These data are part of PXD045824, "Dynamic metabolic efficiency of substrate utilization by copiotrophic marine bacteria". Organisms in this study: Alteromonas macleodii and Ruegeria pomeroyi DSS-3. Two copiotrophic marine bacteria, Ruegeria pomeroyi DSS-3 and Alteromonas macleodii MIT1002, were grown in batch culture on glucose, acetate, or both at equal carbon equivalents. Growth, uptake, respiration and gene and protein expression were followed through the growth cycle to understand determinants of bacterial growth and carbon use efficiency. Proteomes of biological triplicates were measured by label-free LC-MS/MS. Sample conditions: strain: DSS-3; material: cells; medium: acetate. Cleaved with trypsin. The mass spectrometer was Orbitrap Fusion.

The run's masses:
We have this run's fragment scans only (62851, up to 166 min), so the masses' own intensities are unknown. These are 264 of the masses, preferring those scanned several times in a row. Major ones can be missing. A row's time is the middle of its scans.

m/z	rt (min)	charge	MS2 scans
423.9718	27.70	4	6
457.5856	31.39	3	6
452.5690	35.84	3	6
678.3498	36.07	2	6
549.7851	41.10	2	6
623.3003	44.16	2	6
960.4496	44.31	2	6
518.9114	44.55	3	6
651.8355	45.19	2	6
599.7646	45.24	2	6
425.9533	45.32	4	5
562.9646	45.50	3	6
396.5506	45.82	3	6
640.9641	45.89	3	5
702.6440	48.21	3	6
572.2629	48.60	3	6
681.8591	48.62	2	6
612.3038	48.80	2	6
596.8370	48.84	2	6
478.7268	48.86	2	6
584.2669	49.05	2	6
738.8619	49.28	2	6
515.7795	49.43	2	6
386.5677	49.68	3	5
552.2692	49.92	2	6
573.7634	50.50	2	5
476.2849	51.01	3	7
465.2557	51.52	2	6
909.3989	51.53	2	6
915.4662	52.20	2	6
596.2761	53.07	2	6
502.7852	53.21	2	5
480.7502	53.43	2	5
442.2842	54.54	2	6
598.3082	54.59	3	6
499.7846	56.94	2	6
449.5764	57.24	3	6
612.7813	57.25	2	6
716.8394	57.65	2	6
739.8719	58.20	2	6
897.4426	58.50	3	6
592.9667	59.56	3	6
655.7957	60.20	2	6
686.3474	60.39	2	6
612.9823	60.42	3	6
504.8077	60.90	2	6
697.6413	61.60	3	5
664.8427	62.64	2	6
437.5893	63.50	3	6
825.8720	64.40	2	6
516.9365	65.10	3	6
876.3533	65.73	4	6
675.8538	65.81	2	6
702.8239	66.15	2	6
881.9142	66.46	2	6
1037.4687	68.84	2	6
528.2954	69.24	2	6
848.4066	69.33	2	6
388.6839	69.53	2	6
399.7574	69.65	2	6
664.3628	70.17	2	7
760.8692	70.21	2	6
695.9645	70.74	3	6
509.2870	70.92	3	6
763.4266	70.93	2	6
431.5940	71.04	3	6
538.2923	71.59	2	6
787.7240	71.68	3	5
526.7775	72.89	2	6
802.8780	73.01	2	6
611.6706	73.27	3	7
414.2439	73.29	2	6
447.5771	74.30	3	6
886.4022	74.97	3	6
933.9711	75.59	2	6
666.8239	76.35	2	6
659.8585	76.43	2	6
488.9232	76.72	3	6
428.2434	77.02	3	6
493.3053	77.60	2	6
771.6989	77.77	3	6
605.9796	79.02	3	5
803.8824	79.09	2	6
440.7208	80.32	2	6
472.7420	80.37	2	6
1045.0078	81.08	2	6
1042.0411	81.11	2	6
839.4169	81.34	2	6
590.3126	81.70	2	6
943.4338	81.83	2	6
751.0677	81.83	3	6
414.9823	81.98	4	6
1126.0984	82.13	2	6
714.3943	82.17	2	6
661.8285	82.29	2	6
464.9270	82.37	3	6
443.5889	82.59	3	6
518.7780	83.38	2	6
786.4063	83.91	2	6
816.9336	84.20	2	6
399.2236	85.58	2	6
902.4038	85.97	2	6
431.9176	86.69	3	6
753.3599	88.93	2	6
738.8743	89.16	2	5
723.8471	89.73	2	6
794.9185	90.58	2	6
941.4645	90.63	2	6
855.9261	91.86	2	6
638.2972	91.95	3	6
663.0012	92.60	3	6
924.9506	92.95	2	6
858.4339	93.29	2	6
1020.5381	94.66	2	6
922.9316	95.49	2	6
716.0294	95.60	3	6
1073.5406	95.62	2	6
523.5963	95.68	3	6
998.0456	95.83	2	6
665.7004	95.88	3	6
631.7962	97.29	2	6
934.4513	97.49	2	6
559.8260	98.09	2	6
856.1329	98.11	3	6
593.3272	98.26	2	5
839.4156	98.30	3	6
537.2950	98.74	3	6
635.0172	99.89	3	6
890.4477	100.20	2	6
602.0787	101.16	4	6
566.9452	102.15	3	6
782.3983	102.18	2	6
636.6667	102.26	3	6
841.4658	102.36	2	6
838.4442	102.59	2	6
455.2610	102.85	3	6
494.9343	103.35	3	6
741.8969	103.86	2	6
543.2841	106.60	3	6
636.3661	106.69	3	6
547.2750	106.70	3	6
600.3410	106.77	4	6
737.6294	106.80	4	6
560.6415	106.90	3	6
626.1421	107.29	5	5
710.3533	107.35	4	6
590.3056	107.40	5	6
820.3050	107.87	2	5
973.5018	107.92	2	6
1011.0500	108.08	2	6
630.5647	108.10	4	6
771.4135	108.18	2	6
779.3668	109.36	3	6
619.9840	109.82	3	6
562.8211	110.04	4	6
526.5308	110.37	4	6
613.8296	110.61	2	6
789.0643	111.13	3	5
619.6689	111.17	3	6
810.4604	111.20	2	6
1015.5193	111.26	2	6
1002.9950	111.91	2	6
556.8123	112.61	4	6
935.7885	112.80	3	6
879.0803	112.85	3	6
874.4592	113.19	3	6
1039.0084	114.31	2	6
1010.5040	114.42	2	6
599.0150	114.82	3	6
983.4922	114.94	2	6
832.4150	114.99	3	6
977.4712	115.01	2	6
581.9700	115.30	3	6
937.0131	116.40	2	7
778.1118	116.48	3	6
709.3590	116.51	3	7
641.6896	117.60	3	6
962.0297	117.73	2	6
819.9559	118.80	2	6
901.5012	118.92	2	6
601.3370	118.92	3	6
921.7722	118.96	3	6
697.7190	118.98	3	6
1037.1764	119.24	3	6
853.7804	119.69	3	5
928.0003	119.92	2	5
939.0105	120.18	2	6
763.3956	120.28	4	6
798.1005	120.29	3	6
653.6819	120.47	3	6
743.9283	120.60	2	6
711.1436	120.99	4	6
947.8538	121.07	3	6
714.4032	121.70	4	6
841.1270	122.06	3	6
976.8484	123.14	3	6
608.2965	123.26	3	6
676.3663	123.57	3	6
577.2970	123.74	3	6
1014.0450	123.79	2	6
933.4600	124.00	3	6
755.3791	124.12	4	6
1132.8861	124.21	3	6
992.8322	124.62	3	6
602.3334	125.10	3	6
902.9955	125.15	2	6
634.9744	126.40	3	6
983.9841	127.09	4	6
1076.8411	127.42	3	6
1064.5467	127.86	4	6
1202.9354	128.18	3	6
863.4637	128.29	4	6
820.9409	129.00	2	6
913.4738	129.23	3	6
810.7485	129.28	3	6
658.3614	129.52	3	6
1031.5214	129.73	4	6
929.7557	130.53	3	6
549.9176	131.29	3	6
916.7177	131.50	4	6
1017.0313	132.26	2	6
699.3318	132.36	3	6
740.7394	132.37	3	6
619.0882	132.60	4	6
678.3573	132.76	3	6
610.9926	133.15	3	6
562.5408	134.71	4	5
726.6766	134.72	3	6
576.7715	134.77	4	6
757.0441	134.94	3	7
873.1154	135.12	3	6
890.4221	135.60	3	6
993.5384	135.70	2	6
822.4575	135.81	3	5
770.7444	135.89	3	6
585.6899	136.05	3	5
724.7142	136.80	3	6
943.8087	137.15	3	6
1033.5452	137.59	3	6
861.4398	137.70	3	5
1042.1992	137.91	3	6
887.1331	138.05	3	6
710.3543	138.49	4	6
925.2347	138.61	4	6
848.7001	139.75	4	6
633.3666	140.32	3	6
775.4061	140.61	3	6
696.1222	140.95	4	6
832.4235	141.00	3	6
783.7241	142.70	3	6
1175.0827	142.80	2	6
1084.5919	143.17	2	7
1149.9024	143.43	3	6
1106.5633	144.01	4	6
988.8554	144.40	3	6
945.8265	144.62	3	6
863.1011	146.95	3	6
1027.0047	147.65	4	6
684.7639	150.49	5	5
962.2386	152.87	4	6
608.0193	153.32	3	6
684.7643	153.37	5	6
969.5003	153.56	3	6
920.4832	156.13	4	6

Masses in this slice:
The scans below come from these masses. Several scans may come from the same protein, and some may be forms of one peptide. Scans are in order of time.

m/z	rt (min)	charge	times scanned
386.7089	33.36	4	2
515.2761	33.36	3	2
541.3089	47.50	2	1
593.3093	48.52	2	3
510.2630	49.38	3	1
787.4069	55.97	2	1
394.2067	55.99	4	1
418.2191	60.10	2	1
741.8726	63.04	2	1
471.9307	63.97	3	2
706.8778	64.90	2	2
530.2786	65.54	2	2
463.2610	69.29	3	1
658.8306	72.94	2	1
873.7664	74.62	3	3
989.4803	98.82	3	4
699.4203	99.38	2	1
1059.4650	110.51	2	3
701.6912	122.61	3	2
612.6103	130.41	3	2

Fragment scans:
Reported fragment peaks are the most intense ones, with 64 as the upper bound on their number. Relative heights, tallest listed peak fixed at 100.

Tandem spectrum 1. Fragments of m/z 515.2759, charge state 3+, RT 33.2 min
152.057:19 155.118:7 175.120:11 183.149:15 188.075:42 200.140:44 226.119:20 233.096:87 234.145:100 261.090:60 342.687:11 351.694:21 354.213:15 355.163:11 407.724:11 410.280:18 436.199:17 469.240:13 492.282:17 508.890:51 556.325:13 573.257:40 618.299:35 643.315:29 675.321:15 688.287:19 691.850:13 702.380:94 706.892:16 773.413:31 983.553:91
Peak identities: y2 (234.145), y6 (702.380), y6++ (351.694), y7 (773.413), y9 (983.553), y9++ (492.282), y10++ (556.325), y13++ (706.892), b2 (261.090), y6-H2O++ (342.687), a2 (233.096), internal AK (200.140), internal PQ (226.119), internal PQK (354.213), internal AKPI (410.280), internal PQKD (469.240)
Ranking:
  METAKPIAPQKDSK	0.99

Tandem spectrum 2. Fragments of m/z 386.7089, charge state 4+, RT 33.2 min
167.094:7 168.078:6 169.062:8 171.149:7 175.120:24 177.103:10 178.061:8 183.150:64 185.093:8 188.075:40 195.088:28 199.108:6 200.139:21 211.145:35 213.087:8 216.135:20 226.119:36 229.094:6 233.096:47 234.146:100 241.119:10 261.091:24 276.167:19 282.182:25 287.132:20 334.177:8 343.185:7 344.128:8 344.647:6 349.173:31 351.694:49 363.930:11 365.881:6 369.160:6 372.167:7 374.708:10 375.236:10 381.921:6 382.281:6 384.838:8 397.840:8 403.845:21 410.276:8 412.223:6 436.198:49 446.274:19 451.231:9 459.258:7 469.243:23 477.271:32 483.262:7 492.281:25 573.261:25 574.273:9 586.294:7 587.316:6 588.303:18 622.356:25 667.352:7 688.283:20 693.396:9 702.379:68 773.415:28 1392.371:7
Same neutral mass as scan 1, at another charge and at about the same time. The peaks in common include scan 1's b2, y2, y6, y6++, y7 and y9++.
Peak identities: y2 (234.146), y3 (349.173), y4 (477.271), y6 (702.379), y6++ (351.694), y7 (773.415), y9++ (492.281), b2 (261.091), y2-H2O (216.135), y4-H2O (459.258), y5-H2O (587.316), y5-NH3 (588.303), y6-NH3++ (343.185), b3-H2O (344.128), a2 (233.096), internal PIA (282.182), internal AKPI (410.276), internal PQKD (469.243)
Ranking:
  METAKPIAPQKDSK	0.99

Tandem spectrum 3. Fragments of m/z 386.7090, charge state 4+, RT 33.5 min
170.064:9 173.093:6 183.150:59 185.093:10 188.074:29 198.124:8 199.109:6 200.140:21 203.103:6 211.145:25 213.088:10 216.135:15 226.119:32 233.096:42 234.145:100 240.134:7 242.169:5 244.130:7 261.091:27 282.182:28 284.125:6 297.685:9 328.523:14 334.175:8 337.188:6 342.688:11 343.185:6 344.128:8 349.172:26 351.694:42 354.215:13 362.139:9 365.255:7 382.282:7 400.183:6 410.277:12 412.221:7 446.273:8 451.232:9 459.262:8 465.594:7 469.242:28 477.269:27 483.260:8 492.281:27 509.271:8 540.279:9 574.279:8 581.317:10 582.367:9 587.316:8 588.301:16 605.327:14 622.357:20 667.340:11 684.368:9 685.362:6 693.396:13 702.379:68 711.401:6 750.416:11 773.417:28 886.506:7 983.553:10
Same precursor as scan 2 and at about the same time. Recurring here: that scan's b2, y2, y3, y4, y6, y6++, y7 and y9++.
Peak identities: y2 (234.145), y3 (349.172), y4 (477.269), y5 (605.327), y6 (702.379), y6++ (351.694), y7 (773.417), y8 (886.506), y9 (983.553), y9++ (492.281), y9+++ (328.523), b2 (261.091), b3 (362.139), y2-H2O (216.135), y4-H2O (459.262), y5-H2O (587.316), y5-NH3 (588.301), y6-H2O (684.368), y6-H2O++ (342.688), b3-H2O (344.128), a2 (233.096), internal TA (173.093), internal PI-CO (183.150), internal PQ-CO (198.124), internal AK (200.140), internal PI (211.145), internal PQ (226.119), internal KD (244.130), internal PIA (282.182), internal PQK (354.215), internal AKPI (410.277), internal PQKD (469.242)
Ranking:
  METAKPIAPQKDSK	0.99

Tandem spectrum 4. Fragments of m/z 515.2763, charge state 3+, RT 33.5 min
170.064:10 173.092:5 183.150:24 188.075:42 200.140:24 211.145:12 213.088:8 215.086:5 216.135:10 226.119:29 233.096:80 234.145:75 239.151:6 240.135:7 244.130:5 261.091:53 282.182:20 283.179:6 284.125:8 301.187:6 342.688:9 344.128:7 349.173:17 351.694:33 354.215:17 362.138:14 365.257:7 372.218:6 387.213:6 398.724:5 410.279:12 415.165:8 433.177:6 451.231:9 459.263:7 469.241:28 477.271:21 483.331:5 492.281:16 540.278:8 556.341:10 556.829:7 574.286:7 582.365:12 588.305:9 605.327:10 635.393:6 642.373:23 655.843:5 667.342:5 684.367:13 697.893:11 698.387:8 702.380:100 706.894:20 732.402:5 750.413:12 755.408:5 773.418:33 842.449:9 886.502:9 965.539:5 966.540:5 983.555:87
The same neutral mass as scan 3, in a different charge state and at about the same time. Recurring here: that scan's y4, y5, y6, y6++, y7, y8, y9 and y9++.
Peak identities: y2 (234.145), y3 (349.173), y4 (477.271), y5 (605.327), y6 (702.380), y6++ (351.694), y7 (773.418), y7++ (387.213), y8 (886.502), y9 (983.555), y9++ (492.281), y12++ (642.373), y13++ (706.894), b2 (261.091), b3 (362.138), b4 (433.177), b8 (842.449), b12++ (655.843), y2-H2O (216.135), y5-NH3 (588.305), y6-H2O (684.367), y6-H2O++ (342.688), y7-H2O (755.408), y9-H2O (965.539), y13-H2O++ (697.893), y13-NH3++ (698.387), b3-H2O (344.128), b4-H2O (415.165), a2 (233.096), internal TA (173.092), internal PI-CO (183.150), internal AK (200.140), internal PI (211.145), internal PQ (226.119), internal KD (244.130), internal PIA (282.182), internal TAK-H2O (283.179), internal TAK (301.187), internal PQK (354.215), internal AKPI (410.279), internal PQKD (469.241), internal PIAPQK (635.393), y9-H2O M+1 (966.540)
Ranking:
  METAKPIAPQKDSK	0.99

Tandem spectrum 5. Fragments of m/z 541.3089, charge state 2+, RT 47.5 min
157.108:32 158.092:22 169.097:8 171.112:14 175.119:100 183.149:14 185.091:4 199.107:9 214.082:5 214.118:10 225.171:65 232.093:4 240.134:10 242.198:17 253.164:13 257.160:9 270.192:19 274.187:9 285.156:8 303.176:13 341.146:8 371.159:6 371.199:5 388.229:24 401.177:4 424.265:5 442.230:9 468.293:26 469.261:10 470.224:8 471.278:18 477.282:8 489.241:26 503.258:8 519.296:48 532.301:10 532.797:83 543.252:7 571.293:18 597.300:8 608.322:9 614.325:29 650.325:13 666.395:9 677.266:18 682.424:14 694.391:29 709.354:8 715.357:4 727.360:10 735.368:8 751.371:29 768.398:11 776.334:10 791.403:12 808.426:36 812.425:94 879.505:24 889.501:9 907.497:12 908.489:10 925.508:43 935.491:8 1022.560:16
Peak identities: y1 (175.119), y2 (274.187), y3 (388.229), y5 (614.325), y7 (812.425), y8 (925.508), b2 (270.192), b4 (468.293), b6 (694.391), b7 (808.426), b8 (907.497), y1-H2O (157.108), y1-NH3 (158.092), y2-NH3 (257.160), y3-NH3 (371.199), y5-NH3 (597.300), y8-NH3 (908.489), b2-NH3 (253.164), b7-NH3 (791.403), a2 (242.198), a6 (666.395), a8 (879.505), p-H2O++ (532.301), p-NH3++ (532.797), internal PT-CO (171.112), internal PT (199.107), internal NV (214.118), internal PEN (341.146)
Ranking:
  RLPTPENVR	0.99

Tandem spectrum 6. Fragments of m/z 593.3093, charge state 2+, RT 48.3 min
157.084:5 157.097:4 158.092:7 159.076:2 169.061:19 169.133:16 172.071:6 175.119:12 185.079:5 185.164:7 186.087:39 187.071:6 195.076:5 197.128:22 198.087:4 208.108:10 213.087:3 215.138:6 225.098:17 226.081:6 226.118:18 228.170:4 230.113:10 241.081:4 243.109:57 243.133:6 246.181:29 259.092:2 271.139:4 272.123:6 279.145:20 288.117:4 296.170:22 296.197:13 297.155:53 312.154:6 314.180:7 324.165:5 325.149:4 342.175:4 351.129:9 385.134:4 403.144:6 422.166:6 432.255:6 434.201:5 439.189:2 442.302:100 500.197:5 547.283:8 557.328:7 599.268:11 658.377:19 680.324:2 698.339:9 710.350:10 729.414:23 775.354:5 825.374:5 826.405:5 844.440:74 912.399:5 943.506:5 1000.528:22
Peak identities: y2 (246.181), y4 (442.302), y5 (557.328), y6 (658.377), y7 (729.414), y8 (844.440), y9 (943.506), y10 (1000.528), b2 (186.087), b3 (243.109), b4 (342.175), y2-H2O (228.170), b2-NH3 (169.061), b3-H2O (225.098), b3-NH3 (226.081), b4-H2O (324.165), b4-NH3 (325.149), b5-H2O (439.189), a2 (158.092), a4 (314.180), internal GV (157.097), internal DA-CO (159.076), internal PV-CO (169.133), internal NG (172.071), internal DA (187.071), internal PV (197.128), internal DP (213.087), internal NGV (271.139), internal GVD (272.123), internal DAT (288.117), internal PVV (296.197), internal DPV (312.154), internal DATD (403.144)
Ranking:
  ANGVDATDPVVK	0.99

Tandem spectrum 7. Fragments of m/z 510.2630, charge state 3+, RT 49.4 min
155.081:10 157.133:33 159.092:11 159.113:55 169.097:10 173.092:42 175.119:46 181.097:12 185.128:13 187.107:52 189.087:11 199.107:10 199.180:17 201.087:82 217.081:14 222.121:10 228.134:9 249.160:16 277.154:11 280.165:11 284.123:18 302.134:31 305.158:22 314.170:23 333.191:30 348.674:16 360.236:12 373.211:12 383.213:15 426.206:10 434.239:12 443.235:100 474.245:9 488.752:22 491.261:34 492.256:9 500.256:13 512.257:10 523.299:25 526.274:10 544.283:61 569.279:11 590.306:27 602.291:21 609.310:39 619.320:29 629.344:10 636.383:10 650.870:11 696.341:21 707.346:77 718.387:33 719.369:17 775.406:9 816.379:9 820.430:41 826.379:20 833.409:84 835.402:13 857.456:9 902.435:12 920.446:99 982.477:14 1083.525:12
Peak identities: no assignments
Ranking: no reliable match

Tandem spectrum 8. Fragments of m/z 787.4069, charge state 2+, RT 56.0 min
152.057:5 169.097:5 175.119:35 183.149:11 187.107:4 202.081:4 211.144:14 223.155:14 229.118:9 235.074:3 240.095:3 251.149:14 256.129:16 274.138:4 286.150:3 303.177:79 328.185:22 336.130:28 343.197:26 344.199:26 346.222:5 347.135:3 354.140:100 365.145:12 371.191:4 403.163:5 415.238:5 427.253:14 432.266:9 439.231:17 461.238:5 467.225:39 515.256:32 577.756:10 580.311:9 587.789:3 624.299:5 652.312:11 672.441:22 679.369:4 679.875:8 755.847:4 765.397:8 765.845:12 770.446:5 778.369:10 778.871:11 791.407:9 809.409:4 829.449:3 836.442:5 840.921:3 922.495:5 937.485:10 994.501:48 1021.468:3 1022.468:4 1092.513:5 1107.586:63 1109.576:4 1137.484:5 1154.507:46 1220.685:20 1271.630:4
Peak identities: y1 (175.119), y2 (303.177), y4 (515.256), y5 (652.312), y6 (765.397), y7 (836.442), y8 (937.485), y9 (994.501), y10 (1107.586), y11 (1220.685), y12++ (679.369), b3 (354.140), b4 (467.225), b5 (580.311), b8 (809.409), b9 (922.495), b12 (1271.630), y2-NH3 (286.150), b3-H2O (336.130), b8-H2O (791.407), a4 (439.231), internal HI-CO (223.155), internal HI (251.149), internal LGTA (343.197)
Ranking:
  SEHILGTALHPDQR	0.99
Likely also present: VSSM[Oxidation]PGNDFYANEK (2+, m/z 787.84): b2 (187.107), b3 (274.138), y4 (461.238), y5 (624.299), y10 (1154.507)

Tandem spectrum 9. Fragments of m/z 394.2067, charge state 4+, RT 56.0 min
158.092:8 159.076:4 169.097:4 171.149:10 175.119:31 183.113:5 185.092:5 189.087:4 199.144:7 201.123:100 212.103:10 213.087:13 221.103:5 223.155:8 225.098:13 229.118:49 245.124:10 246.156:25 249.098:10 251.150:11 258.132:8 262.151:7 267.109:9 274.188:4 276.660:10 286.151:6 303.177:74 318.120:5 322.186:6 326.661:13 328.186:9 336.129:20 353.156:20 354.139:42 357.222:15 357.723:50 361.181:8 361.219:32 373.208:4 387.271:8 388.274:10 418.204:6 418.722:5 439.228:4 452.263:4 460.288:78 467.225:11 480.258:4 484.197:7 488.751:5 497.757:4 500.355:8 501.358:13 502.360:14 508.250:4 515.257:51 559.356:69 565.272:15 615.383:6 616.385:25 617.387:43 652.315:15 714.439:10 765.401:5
Same neutral mass as scan 8, in a different charge state and at about the same time. Shared peaks include scan 8's b3, b4, y1, y2, y4, y5 and y6.
Peak identities: y1 (175.119), y2 (303.177), y3 (418.204), y4 (515.257), y4++ (258.132), y5 (652.315), y5++ (326.661), y6 (765.401), y7++ (418.722), y9++ (497.757), b3 (354.139), b4 (467.225), y1-NH3 (158.092), y2-NH3 (286.151), y9-H2O++ (488.751), b3-H2O (336.129), a2 (189.087), a4 (439.228), internal ALH (322.186)
Ranking:
  SEHILGTALHPDQR	0.99

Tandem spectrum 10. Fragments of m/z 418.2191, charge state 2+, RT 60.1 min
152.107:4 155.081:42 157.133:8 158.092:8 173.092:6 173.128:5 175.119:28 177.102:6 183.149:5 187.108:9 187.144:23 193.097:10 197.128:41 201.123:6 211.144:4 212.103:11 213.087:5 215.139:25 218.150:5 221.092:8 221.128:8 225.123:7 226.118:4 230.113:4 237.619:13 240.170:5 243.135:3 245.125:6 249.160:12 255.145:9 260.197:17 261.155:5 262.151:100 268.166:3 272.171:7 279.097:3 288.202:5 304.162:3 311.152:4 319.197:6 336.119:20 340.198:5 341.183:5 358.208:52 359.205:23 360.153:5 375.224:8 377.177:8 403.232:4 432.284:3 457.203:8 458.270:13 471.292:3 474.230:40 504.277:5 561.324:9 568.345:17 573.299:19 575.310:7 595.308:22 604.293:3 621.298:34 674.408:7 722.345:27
Peak identities: y1 (175.119), y2 (262.151), y3 (377.177), y4 (474.230), y4++ (237.619), y5 (621.298), y5++ (311.152), y6 (722.345), b2 (215.139), y1-NH3 (158.092), y2-NH3 (245.125), y3-NH3 (360.153), y4-NH3 (457.203), b2-H2O (197.128), a2 (187.144), internal PD (213.087)
Ranking:
  ITFPDSR	0.99
Likely also present: GPIPLPNK (2+, m/z 418.25): b2 (155.081), y2 (261.155), b3 (268.166), y3 (358.208), y4 (471.292), y5 (568.345)

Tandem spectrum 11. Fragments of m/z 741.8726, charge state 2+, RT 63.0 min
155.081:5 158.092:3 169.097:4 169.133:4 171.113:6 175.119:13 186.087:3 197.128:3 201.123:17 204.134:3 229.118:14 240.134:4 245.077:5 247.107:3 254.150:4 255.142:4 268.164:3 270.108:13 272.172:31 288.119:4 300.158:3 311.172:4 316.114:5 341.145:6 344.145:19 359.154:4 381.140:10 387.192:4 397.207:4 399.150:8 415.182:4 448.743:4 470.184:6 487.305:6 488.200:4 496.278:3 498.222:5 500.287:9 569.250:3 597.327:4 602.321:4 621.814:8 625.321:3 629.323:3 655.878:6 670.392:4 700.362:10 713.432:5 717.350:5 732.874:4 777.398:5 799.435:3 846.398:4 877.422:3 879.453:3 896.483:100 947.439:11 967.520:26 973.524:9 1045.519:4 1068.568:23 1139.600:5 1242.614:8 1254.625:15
Peak identities: y1 (175.119), y2 (272.172), y4 (500.287), y5 (629.323), y6 (700.362), y7 (799.435), y8 (896.483), y8++ (448.743), y9 (967.520), y10 (1068.568), y11 (1139.600), y12 (1254.625), b2 (229.118), b3 (344.145), b4 (415.182), y1-NH3 (158.092), y2-NH3 (255.142), y8-NH3 (879.453), b5-H2O (498.222), a2 (201.123), p-H2O++ (732.874), internal AP (169.097), internal PV-CO (169.133), internal VA (171.113), internal PV (197.128), internal ED (245.077), internal APV (268.164), internal DAT-H2O (270.108), internal DAT (288.119), internal VAE (300.158), internal EDA (316.114), internal DATA (359.154), internal PVAE (397.207), internal PVAEV (496.278), internal PVAEVE (625.321)
Ranking:
  VEDATAPVAEVEPR	0.99
Likely also present: QYGSNHTDC[Carbamidomethyl]VITEDDAVAAR (3+, m/z 741.33): y6 (602.321), y7 (717.350), y8 (846.398), y9 (947.439)

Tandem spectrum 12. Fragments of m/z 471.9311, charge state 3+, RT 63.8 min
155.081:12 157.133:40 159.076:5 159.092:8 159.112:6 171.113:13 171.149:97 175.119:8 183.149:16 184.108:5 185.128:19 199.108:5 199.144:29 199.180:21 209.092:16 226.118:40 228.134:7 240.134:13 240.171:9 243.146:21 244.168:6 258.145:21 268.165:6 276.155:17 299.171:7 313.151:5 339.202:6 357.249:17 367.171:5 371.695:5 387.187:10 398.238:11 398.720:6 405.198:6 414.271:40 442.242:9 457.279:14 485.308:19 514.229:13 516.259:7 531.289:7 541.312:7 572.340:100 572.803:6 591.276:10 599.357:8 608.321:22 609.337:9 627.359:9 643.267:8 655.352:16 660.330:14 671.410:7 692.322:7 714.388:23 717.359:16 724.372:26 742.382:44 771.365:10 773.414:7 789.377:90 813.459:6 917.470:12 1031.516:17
Peak identities: y2 (276.155), y3 (405.198), y4 (591.276), y5 (692.322), y6 (789.377), y7 (917.470), y8 (1031.516), y8++ (516.259), y9++ (572.803), y10++ (608.321), b2 (199.144), y2-H2O (258.145), y3-H2O (387.187), y6-H2O (771.365), a2 (171.149), internal ALN (299.171), internal VALN (398.238), internal PTWE (514.229), internal PTWEE (643.267), imm(W) (159.092)
Ranking:
  VVALNKPTWEEK	0.99

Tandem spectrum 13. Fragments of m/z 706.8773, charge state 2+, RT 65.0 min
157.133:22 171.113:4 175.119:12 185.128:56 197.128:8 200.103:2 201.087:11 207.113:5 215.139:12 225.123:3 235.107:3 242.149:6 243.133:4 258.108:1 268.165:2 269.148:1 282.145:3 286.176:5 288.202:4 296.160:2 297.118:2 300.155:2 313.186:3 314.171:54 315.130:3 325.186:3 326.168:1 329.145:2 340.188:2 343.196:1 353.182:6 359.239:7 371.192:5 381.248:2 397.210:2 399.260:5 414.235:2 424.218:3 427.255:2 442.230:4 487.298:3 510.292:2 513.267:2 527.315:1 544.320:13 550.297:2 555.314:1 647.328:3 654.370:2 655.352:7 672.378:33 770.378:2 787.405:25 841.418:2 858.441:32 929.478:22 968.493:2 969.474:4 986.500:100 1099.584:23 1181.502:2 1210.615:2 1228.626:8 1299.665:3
Peak identities: y1 (175.119), y2 (288.202), y3 (359.239), y4 (487.298), y5 (544.320), y6 (672.378), y7 (787.405), y8 (858.441), y9 (929.478), y10 (986.500), y11 (1099.584), y11++ (550.297), y12 (1228.626), y13 (1299.665), b2 (185.128), b3 (314.171), b4 (427.255), b6 (555.314), y6-NH3 (655.352), y7-NH3 (770.378), y8-NH3 (841.418), y10-H2O (968.493), y10-NH3 (969.474), y12-H2O (1210.615), b3-H2O (296.160), a2 (157.133), a3 (286.176), a4 (399.260), a6 (527.315), internal IG (171.113), internal QA (200.103), internal AE (201.087), internal EI-CO (215.139), internal EI-H2O (225.123), internal IGA (242.149), internal EI (243.133), internal AAD (258.108), internal EIG-H2O (282.145), internal EIG (300.155), internal QAL (313.186), internal ADQ (315.130), internal AEIG (371.192)
Ranking:
  LAEIGAADQGQALR	0.99

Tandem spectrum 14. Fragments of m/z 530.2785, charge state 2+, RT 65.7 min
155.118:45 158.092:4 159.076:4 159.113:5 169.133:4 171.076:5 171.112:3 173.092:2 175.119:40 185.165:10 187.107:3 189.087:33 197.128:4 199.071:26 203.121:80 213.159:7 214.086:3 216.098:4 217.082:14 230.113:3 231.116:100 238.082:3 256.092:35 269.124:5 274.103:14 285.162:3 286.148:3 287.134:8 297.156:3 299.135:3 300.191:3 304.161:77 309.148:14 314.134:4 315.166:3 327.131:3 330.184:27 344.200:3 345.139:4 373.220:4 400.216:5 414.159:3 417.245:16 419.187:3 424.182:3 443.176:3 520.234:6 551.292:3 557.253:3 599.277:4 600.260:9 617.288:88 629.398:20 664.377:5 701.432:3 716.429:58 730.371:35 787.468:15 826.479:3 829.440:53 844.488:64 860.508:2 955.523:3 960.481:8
Peak identities: y1 (175.119), y2 (304.161), y3 (419.187), y4 (520.234), y5 (617.288), y5++ (309.148), y6 (730.371), y7 (829.440), y8 (960.481), b2 (231.116), b3 (330.184), y1-NH3 (158.092), y2-H2O (286.148), y2-NH3 (287.134), y5-H2O (599.277), y5-NH3 (600.260), a2 (203.121), internal VL-CO (185.165), internal TD-CO (189.087), internal TD-H2O (199.071), internal VL (213.159), internal TD (217.082), internal PTD (314.134), internal MVL (344.200), internal PTDE (443.176)
Ranking:
  VMVLPTDER	0.99

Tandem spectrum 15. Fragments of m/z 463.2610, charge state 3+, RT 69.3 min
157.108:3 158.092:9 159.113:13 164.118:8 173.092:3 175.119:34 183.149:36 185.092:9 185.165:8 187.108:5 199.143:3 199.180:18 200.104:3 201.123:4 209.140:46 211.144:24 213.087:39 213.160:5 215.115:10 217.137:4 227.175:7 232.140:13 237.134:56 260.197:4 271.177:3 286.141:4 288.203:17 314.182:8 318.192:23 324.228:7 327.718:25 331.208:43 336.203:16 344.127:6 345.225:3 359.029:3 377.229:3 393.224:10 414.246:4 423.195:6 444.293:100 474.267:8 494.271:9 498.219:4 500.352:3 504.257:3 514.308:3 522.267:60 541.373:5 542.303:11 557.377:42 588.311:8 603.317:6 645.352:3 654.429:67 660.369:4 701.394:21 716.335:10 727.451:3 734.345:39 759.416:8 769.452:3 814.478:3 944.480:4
Peak identities: y1 (175.119), y2 (232.140), y3 (331.208), y4 (444.293), y5 (557.377), y6 (654.429), y6++ (327.718), y7 (769.452), b2 (237.134), b3 (336.203), b4 (393.224), b5 (522.267), b7 (734.345), b9 (944.480), y1-H2O (157.108), y1-NH3 (158.092), y2-NH3 (215.115), y3-NH3 (314.182), b3-H2O (318.192), b5-H2O (504.257), b7-H2O (716.335), a2 (209.140), a5 (494.271), internal PL-CO (183.149), internal PD-CO (185.092), internal IV-CO (185.165), internal VV (199.143), internal LI-CO (199.180), internal PL (211.144), internal PD (213.087), internal IV (213.160), internal LI (227.175), internal VGE (286.141), internal PLI (324.228)
Ranking:
  HVVGEPDPLIVGR	0.99

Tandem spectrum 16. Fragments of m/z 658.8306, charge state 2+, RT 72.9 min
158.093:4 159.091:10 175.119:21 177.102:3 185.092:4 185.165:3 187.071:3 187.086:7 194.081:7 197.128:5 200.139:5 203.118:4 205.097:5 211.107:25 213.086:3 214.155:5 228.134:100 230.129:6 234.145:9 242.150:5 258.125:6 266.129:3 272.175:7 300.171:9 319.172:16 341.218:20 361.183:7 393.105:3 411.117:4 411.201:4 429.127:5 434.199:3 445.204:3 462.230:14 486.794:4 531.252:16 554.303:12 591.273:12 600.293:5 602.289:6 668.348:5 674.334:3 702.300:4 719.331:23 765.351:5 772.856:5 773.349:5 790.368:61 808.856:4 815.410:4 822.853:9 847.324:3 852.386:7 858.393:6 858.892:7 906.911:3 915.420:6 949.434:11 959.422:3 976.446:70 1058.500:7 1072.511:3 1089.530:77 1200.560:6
Peak identities: y1 (175.119), y3 (361.183), y4 (462.230), y5 (591.273), y6 (719.331), y7 (790.368), y8 (976.446), y9 (1089.530), b2 (228.134), b3 (341.218), y1-NH3 (158.093), y4-NH3 (445.204), y6-NH3 (702.300), y7-NH3 (773.349), y8-NH3 (959.422), y9-NH3 (1072.511), y10-NH3 (1200.560), y10-H2O++ (600.293), b2-NH3 (211.107), a2 (200.139), internal GE (187.071), internal QL-CO (214.155), internal WA-CO (230.129), internal QL (242.150), internal WA (258.125), internal LW-CO (272.175), internal LW (300.171), imm(W) (159.091)
Ranking:
  VQLWAQETGER	0.99

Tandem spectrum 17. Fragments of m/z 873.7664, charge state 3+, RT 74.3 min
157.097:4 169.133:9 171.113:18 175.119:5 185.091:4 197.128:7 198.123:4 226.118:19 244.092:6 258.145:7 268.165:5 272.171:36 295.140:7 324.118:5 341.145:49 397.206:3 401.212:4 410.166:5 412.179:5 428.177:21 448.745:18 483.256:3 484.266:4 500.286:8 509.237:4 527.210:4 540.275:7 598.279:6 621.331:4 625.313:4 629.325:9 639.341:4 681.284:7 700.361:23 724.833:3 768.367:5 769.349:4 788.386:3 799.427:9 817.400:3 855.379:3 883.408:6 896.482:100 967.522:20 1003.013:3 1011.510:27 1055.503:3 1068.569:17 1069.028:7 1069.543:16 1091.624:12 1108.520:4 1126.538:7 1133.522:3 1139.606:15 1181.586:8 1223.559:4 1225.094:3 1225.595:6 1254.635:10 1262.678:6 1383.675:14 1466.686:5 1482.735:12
Against scan 11, this peptide measures about 1136.55 Da heavier. Recurring here: scan 11's y6, y7, y8, y8++, y9, y10, y11 and y12.
Peak identities: y1 (175.119), y2 (272.171), y3 (401.212), y4 (500.286), y5 (629.325), y6 (700.361), y7 (799.427), y8 (896.482), y8++ (448.745), y9 (967.522), y9++ (484.266), y10 (1068.569), y11 (1139.606), y12 (1254.635), y13 (1383.675), y14 (1482.735), y20++ (1011.510), y21++ (1069.028), y23++ (1181.586), y24++ (1225.094), b2 (171.113), b3 (258.145), b5 (483.256), b6 (598.279), internal SP-CO (157.097), internal PV-CO (169.133), internal SP (185.091), internal PV (197.128), internal PQ-CO (198.123), internal PQ (226.118), internal QD (244.092), internal APV (268.165), internal PQD (341.145), internal PVAE (397.206), internal QDPA (412.179), internal SPQD (428.177), internal PQDPA (509.237), internal PAGDAK (540.275), y24++ M+1 (1225.595)
Ranking:
  VASPQDPAGDAKVEDATAPVAEVEPR	0.99

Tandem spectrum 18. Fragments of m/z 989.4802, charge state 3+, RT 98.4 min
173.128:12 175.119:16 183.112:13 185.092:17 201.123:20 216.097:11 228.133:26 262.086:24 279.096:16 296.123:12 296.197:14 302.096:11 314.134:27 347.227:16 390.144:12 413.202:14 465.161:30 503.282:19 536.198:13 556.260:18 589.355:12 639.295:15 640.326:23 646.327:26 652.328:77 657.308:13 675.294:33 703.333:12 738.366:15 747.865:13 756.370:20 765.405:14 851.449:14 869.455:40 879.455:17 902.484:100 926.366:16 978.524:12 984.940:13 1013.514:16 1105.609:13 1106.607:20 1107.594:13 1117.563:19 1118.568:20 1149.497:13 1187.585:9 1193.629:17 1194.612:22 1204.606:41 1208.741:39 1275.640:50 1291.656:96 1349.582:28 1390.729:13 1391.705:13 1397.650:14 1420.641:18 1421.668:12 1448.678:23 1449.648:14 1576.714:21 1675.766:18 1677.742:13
Peak identities: y6 (652.328), y7 (765.405), y8 (879.455), y9 (978.524), y11 (1194.612), y12 (1291.656), y12++ (646.327), y13 (1390.729), b2 (262.086), b3 (390.144), b10 (1149.497), b12 (1349.582), b12++ (675.294), b14 (1576.714), b15 (1675.766), internal PSE-H2O (296.123), internal PSE (314.134), internal VPSE (413.202), internal PSEVNL (640.326)
Ranking:
  TC[Carbamidomethyl]QLSSSHFTAEVQVPSEVNLPSYGTK	0.90
Likely also present: VTIGC[Carbamidomethyl]GPAIYDADASTVASSQPSELETVK (3+, m/z 989.48): b2 (201.123), y3 (347.227), y5 (589.355), b8 (756.370), b9 (869.455), y8 (902.484), y11 (1204.606), y12 (1275.640)

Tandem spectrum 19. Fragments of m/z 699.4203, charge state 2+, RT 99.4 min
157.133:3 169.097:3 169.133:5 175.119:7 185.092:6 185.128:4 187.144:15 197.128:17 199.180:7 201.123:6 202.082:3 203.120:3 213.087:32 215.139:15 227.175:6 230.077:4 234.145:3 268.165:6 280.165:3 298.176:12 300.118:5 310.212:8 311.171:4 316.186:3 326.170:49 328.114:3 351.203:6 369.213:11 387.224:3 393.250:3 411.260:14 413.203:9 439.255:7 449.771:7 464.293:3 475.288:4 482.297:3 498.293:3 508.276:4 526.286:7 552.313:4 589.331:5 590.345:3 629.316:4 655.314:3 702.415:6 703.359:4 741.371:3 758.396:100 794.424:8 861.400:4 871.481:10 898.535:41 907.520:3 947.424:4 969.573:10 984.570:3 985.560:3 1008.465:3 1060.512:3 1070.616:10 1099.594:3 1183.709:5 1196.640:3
Peak identities: y2 (234.145), y5 (475.288), y6 (589.331), y7 (702.415), y9 (898.535), y9++ (449.771), y10 (969.573), y11 (1070.616), y12 (1183.709), b2 (215.139), b2-H2O (197.128), b3-H2O (310.212), b4-H2O (411.260), b5-H2O (482.297), a2 (187.144), internal APV (268.165), internal TLT (316.186), internal TAPV (369.213), internal TLTA (387.224), internal PVLNGA (552.313)
Ranking:
  ITLTAPVLNGALSK	0.99
Likely also present: LSPDLIPAAAMAAR (2+, m/z 698.88): y1 (175.119), b2 (201.123), b3 (298.176), b4 (413.203), b5 (526.286), y8 (758.396), y9 (871.481), y10 (984.570), y11 (1099.594), y12 (1196.640)

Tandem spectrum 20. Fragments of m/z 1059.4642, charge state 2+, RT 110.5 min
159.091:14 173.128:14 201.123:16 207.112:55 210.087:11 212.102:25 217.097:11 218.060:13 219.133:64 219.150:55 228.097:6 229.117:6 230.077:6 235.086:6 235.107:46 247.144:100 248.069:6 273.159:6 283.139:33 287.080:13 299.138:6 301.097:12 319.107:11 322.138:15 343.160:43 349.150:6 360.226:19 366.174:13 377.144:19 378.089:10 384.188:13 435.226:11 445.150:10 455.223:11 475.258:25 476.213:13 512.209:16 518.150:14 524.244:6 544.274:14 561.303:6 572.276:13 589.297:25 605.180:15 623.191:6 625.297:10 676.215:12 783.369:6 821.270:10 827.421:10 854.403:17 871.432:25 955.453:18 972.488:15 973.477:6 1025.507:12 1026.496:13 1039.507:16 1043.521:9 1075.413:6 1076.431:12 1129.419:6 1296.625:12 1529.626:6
Peak identities: y2 (219.133), y10 (1075.413), y15 (1529.626), b2 (247.144), b3 (360.226), b4 (475.258), b5 (589.297), b8 (871.432), b9 (972.488), b10 (1043.521), y2-H2O (201.123), y4-H2O (435.226), b5-NH3 (572.276), b7-NH3 (783.369), b8-NH3 (854.403), b9-NH3 (955.453), b10-H2O (1025.507), b10-NH3 (1026.496), a2 (219.150), a5 (561.303), internal SF-CO (207.112), internal NP (212.102), internal SF-H2O (217.097), internal C[Carbamidomethyl]G (218.060), internal ID (229.117), internal DN (230.077), internal SF (235.107), internal SC[Carbamidomethyl] (248.069), internal PNA (283.139), internal ASC[Carbamidomethyl]-H2O (301.097), internal ASC[Carbamidomethyl] (319.107), internal SFS (322.138), internal IDN (343.160), internal C[Carbamidomethyl]GC[Carbamidomethyl] (378.089), internal PNAT (384.188), internal PNATA (455.223)
Ranking:
  FVIDNPNATASC[Carbamidomethyl]GC[Carbamidomethyl]GTSFSI	0.90

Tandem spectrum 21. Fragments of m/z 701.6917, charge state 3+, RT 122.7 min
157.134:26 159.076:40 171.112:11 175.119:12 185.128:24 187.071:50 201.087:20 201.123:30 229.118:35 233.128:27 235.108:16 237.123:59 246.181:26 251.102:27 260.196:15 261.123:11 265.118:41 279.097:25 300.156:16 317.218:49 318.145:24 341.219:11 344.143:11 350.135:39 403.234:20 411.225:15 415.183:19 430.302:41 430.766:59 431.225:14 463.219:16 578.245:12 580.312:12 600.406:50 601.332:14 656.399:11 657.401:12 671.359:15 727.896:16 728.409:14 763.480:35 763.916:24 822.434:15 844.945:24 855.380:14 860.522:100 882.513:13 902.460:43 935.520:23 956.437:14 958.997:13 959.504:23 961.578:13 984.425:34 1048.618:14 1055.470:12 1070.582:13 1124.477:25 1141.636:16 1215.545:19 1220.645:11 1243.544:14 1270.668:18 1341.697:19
Peak identities: y1 (175.119), y10++ (580.312), y14++ (844.945), y16++ (958.997), b2 (187.071), b4 (415.183), a2 (159.076), y16++ M+1 (959.504)
Ranking:
  ADVEKYTHPDGREAVFLR	0.55

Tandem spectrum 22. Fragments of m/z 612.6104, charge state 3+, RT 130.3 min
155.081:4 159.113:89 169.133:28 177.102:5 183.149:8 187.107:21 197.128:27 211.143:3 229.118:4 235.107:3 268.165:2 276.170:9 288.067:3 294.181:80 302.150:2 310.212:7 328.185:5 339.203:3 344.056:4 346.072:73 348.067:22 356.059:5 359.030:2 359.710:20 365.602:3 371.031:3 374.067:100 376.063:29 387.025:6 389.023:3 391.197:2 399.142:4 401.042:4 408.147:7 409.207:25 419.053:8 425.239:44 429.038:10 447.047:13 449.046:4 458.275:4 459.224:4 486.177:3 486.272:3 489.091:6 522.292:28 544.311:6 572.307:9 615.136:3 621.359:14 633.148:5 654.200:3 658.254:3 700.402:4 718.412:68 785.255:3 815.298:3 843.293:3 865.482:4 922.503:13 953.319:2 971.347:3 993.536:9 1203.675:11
Peak identities: no assignments
Ranking: none found

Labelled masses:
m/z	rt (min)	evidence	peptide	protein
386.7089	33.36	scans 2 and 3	METAKPIAPQKDSK	ppk2
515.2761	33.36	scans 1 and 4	METAKPIAPQKDSK	ppk2
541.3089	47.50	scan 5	RLPTPENVR	ppk2
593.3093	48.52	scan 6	ANGVDATDPVVK	ppk2
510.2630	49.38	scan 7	no label	-
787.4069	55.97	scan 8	SEHILGTALHPDQR	ppk2
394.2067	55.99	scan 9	SEHILGTALHPDQR	ppk2
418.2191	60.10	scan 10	ITFPDSR	Uncharacterized protein (Q5LNR6)
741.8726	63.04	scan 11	VEDATAPVAEVEPR	ppk2
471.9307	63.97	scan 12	VVALNKPTWEEK	ppk2
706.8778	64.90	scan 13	LAEIGAADQGQALR	Iron-sulfur cluster assembly family protein (Q5LQI4)
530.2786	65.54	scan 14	VMVLPTDER	pgl
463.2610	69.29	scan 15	HVVGEPDPLIVGR	ppk2
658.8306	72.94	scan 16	VQLWAQETGER	ppk2
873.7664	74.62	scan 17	VASPQDPAGDAKVEDATAPVAEVEPR	ppk2
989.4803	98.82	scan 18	TC[Carbamidomethyl]QLSSSHFTAEVQVPSEVNLPSYGTK	Uncharacterized protein (Q5LNR6)
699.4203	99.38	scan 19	ITLTAPVLNGALSK	pgl
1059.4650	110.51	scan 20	FVIDNPNATASC[Carbamidomethyl]GC[Carbamidomethyl]GTSFSI	Iron-sulfur cluster assembly family protein (Q5LQI4)
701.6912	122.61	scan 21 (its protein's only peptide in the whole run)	ADVEKYTHPDGREAVFLR (uncertain)	Peptidoglycan-binding protein (A0A9Q3ZLB8), if the peptide is right (rests on one peptide)
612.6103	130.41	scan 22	no label	-

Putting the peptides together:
- Scans 1, 2, 3, 4, 5, 6, 8, 9, 11, 12, 15, 16 and 17: 9 peptides of NDP-polyphosphate phosphotransferase 2 (ppk2, Q5LU04). These scans cover residues 1-52, 58-66, 99-109, 140-151, 307-319 and 327-340 of its 344 residues.
- Scans 10 and 18: 2 peptides of Uncharacterized protein (SPO3137, Q5LNR6). These scans cover residues 78-84 and 97-123 of its 195 residues.
- Scans 13 and 20: 2 peptides of Iron-sulfur cluster assembly family protein (SPO2506, Q5LQI4). These scans cover residues 15-28 and 88-107 of its 107 residues.
- Scans 14 and 19: 2 peptides of 6-phosphogluconolactonase (pgl, Q5LRS8). These scans cover residues 61-69 and 171-184 of its 223 residues.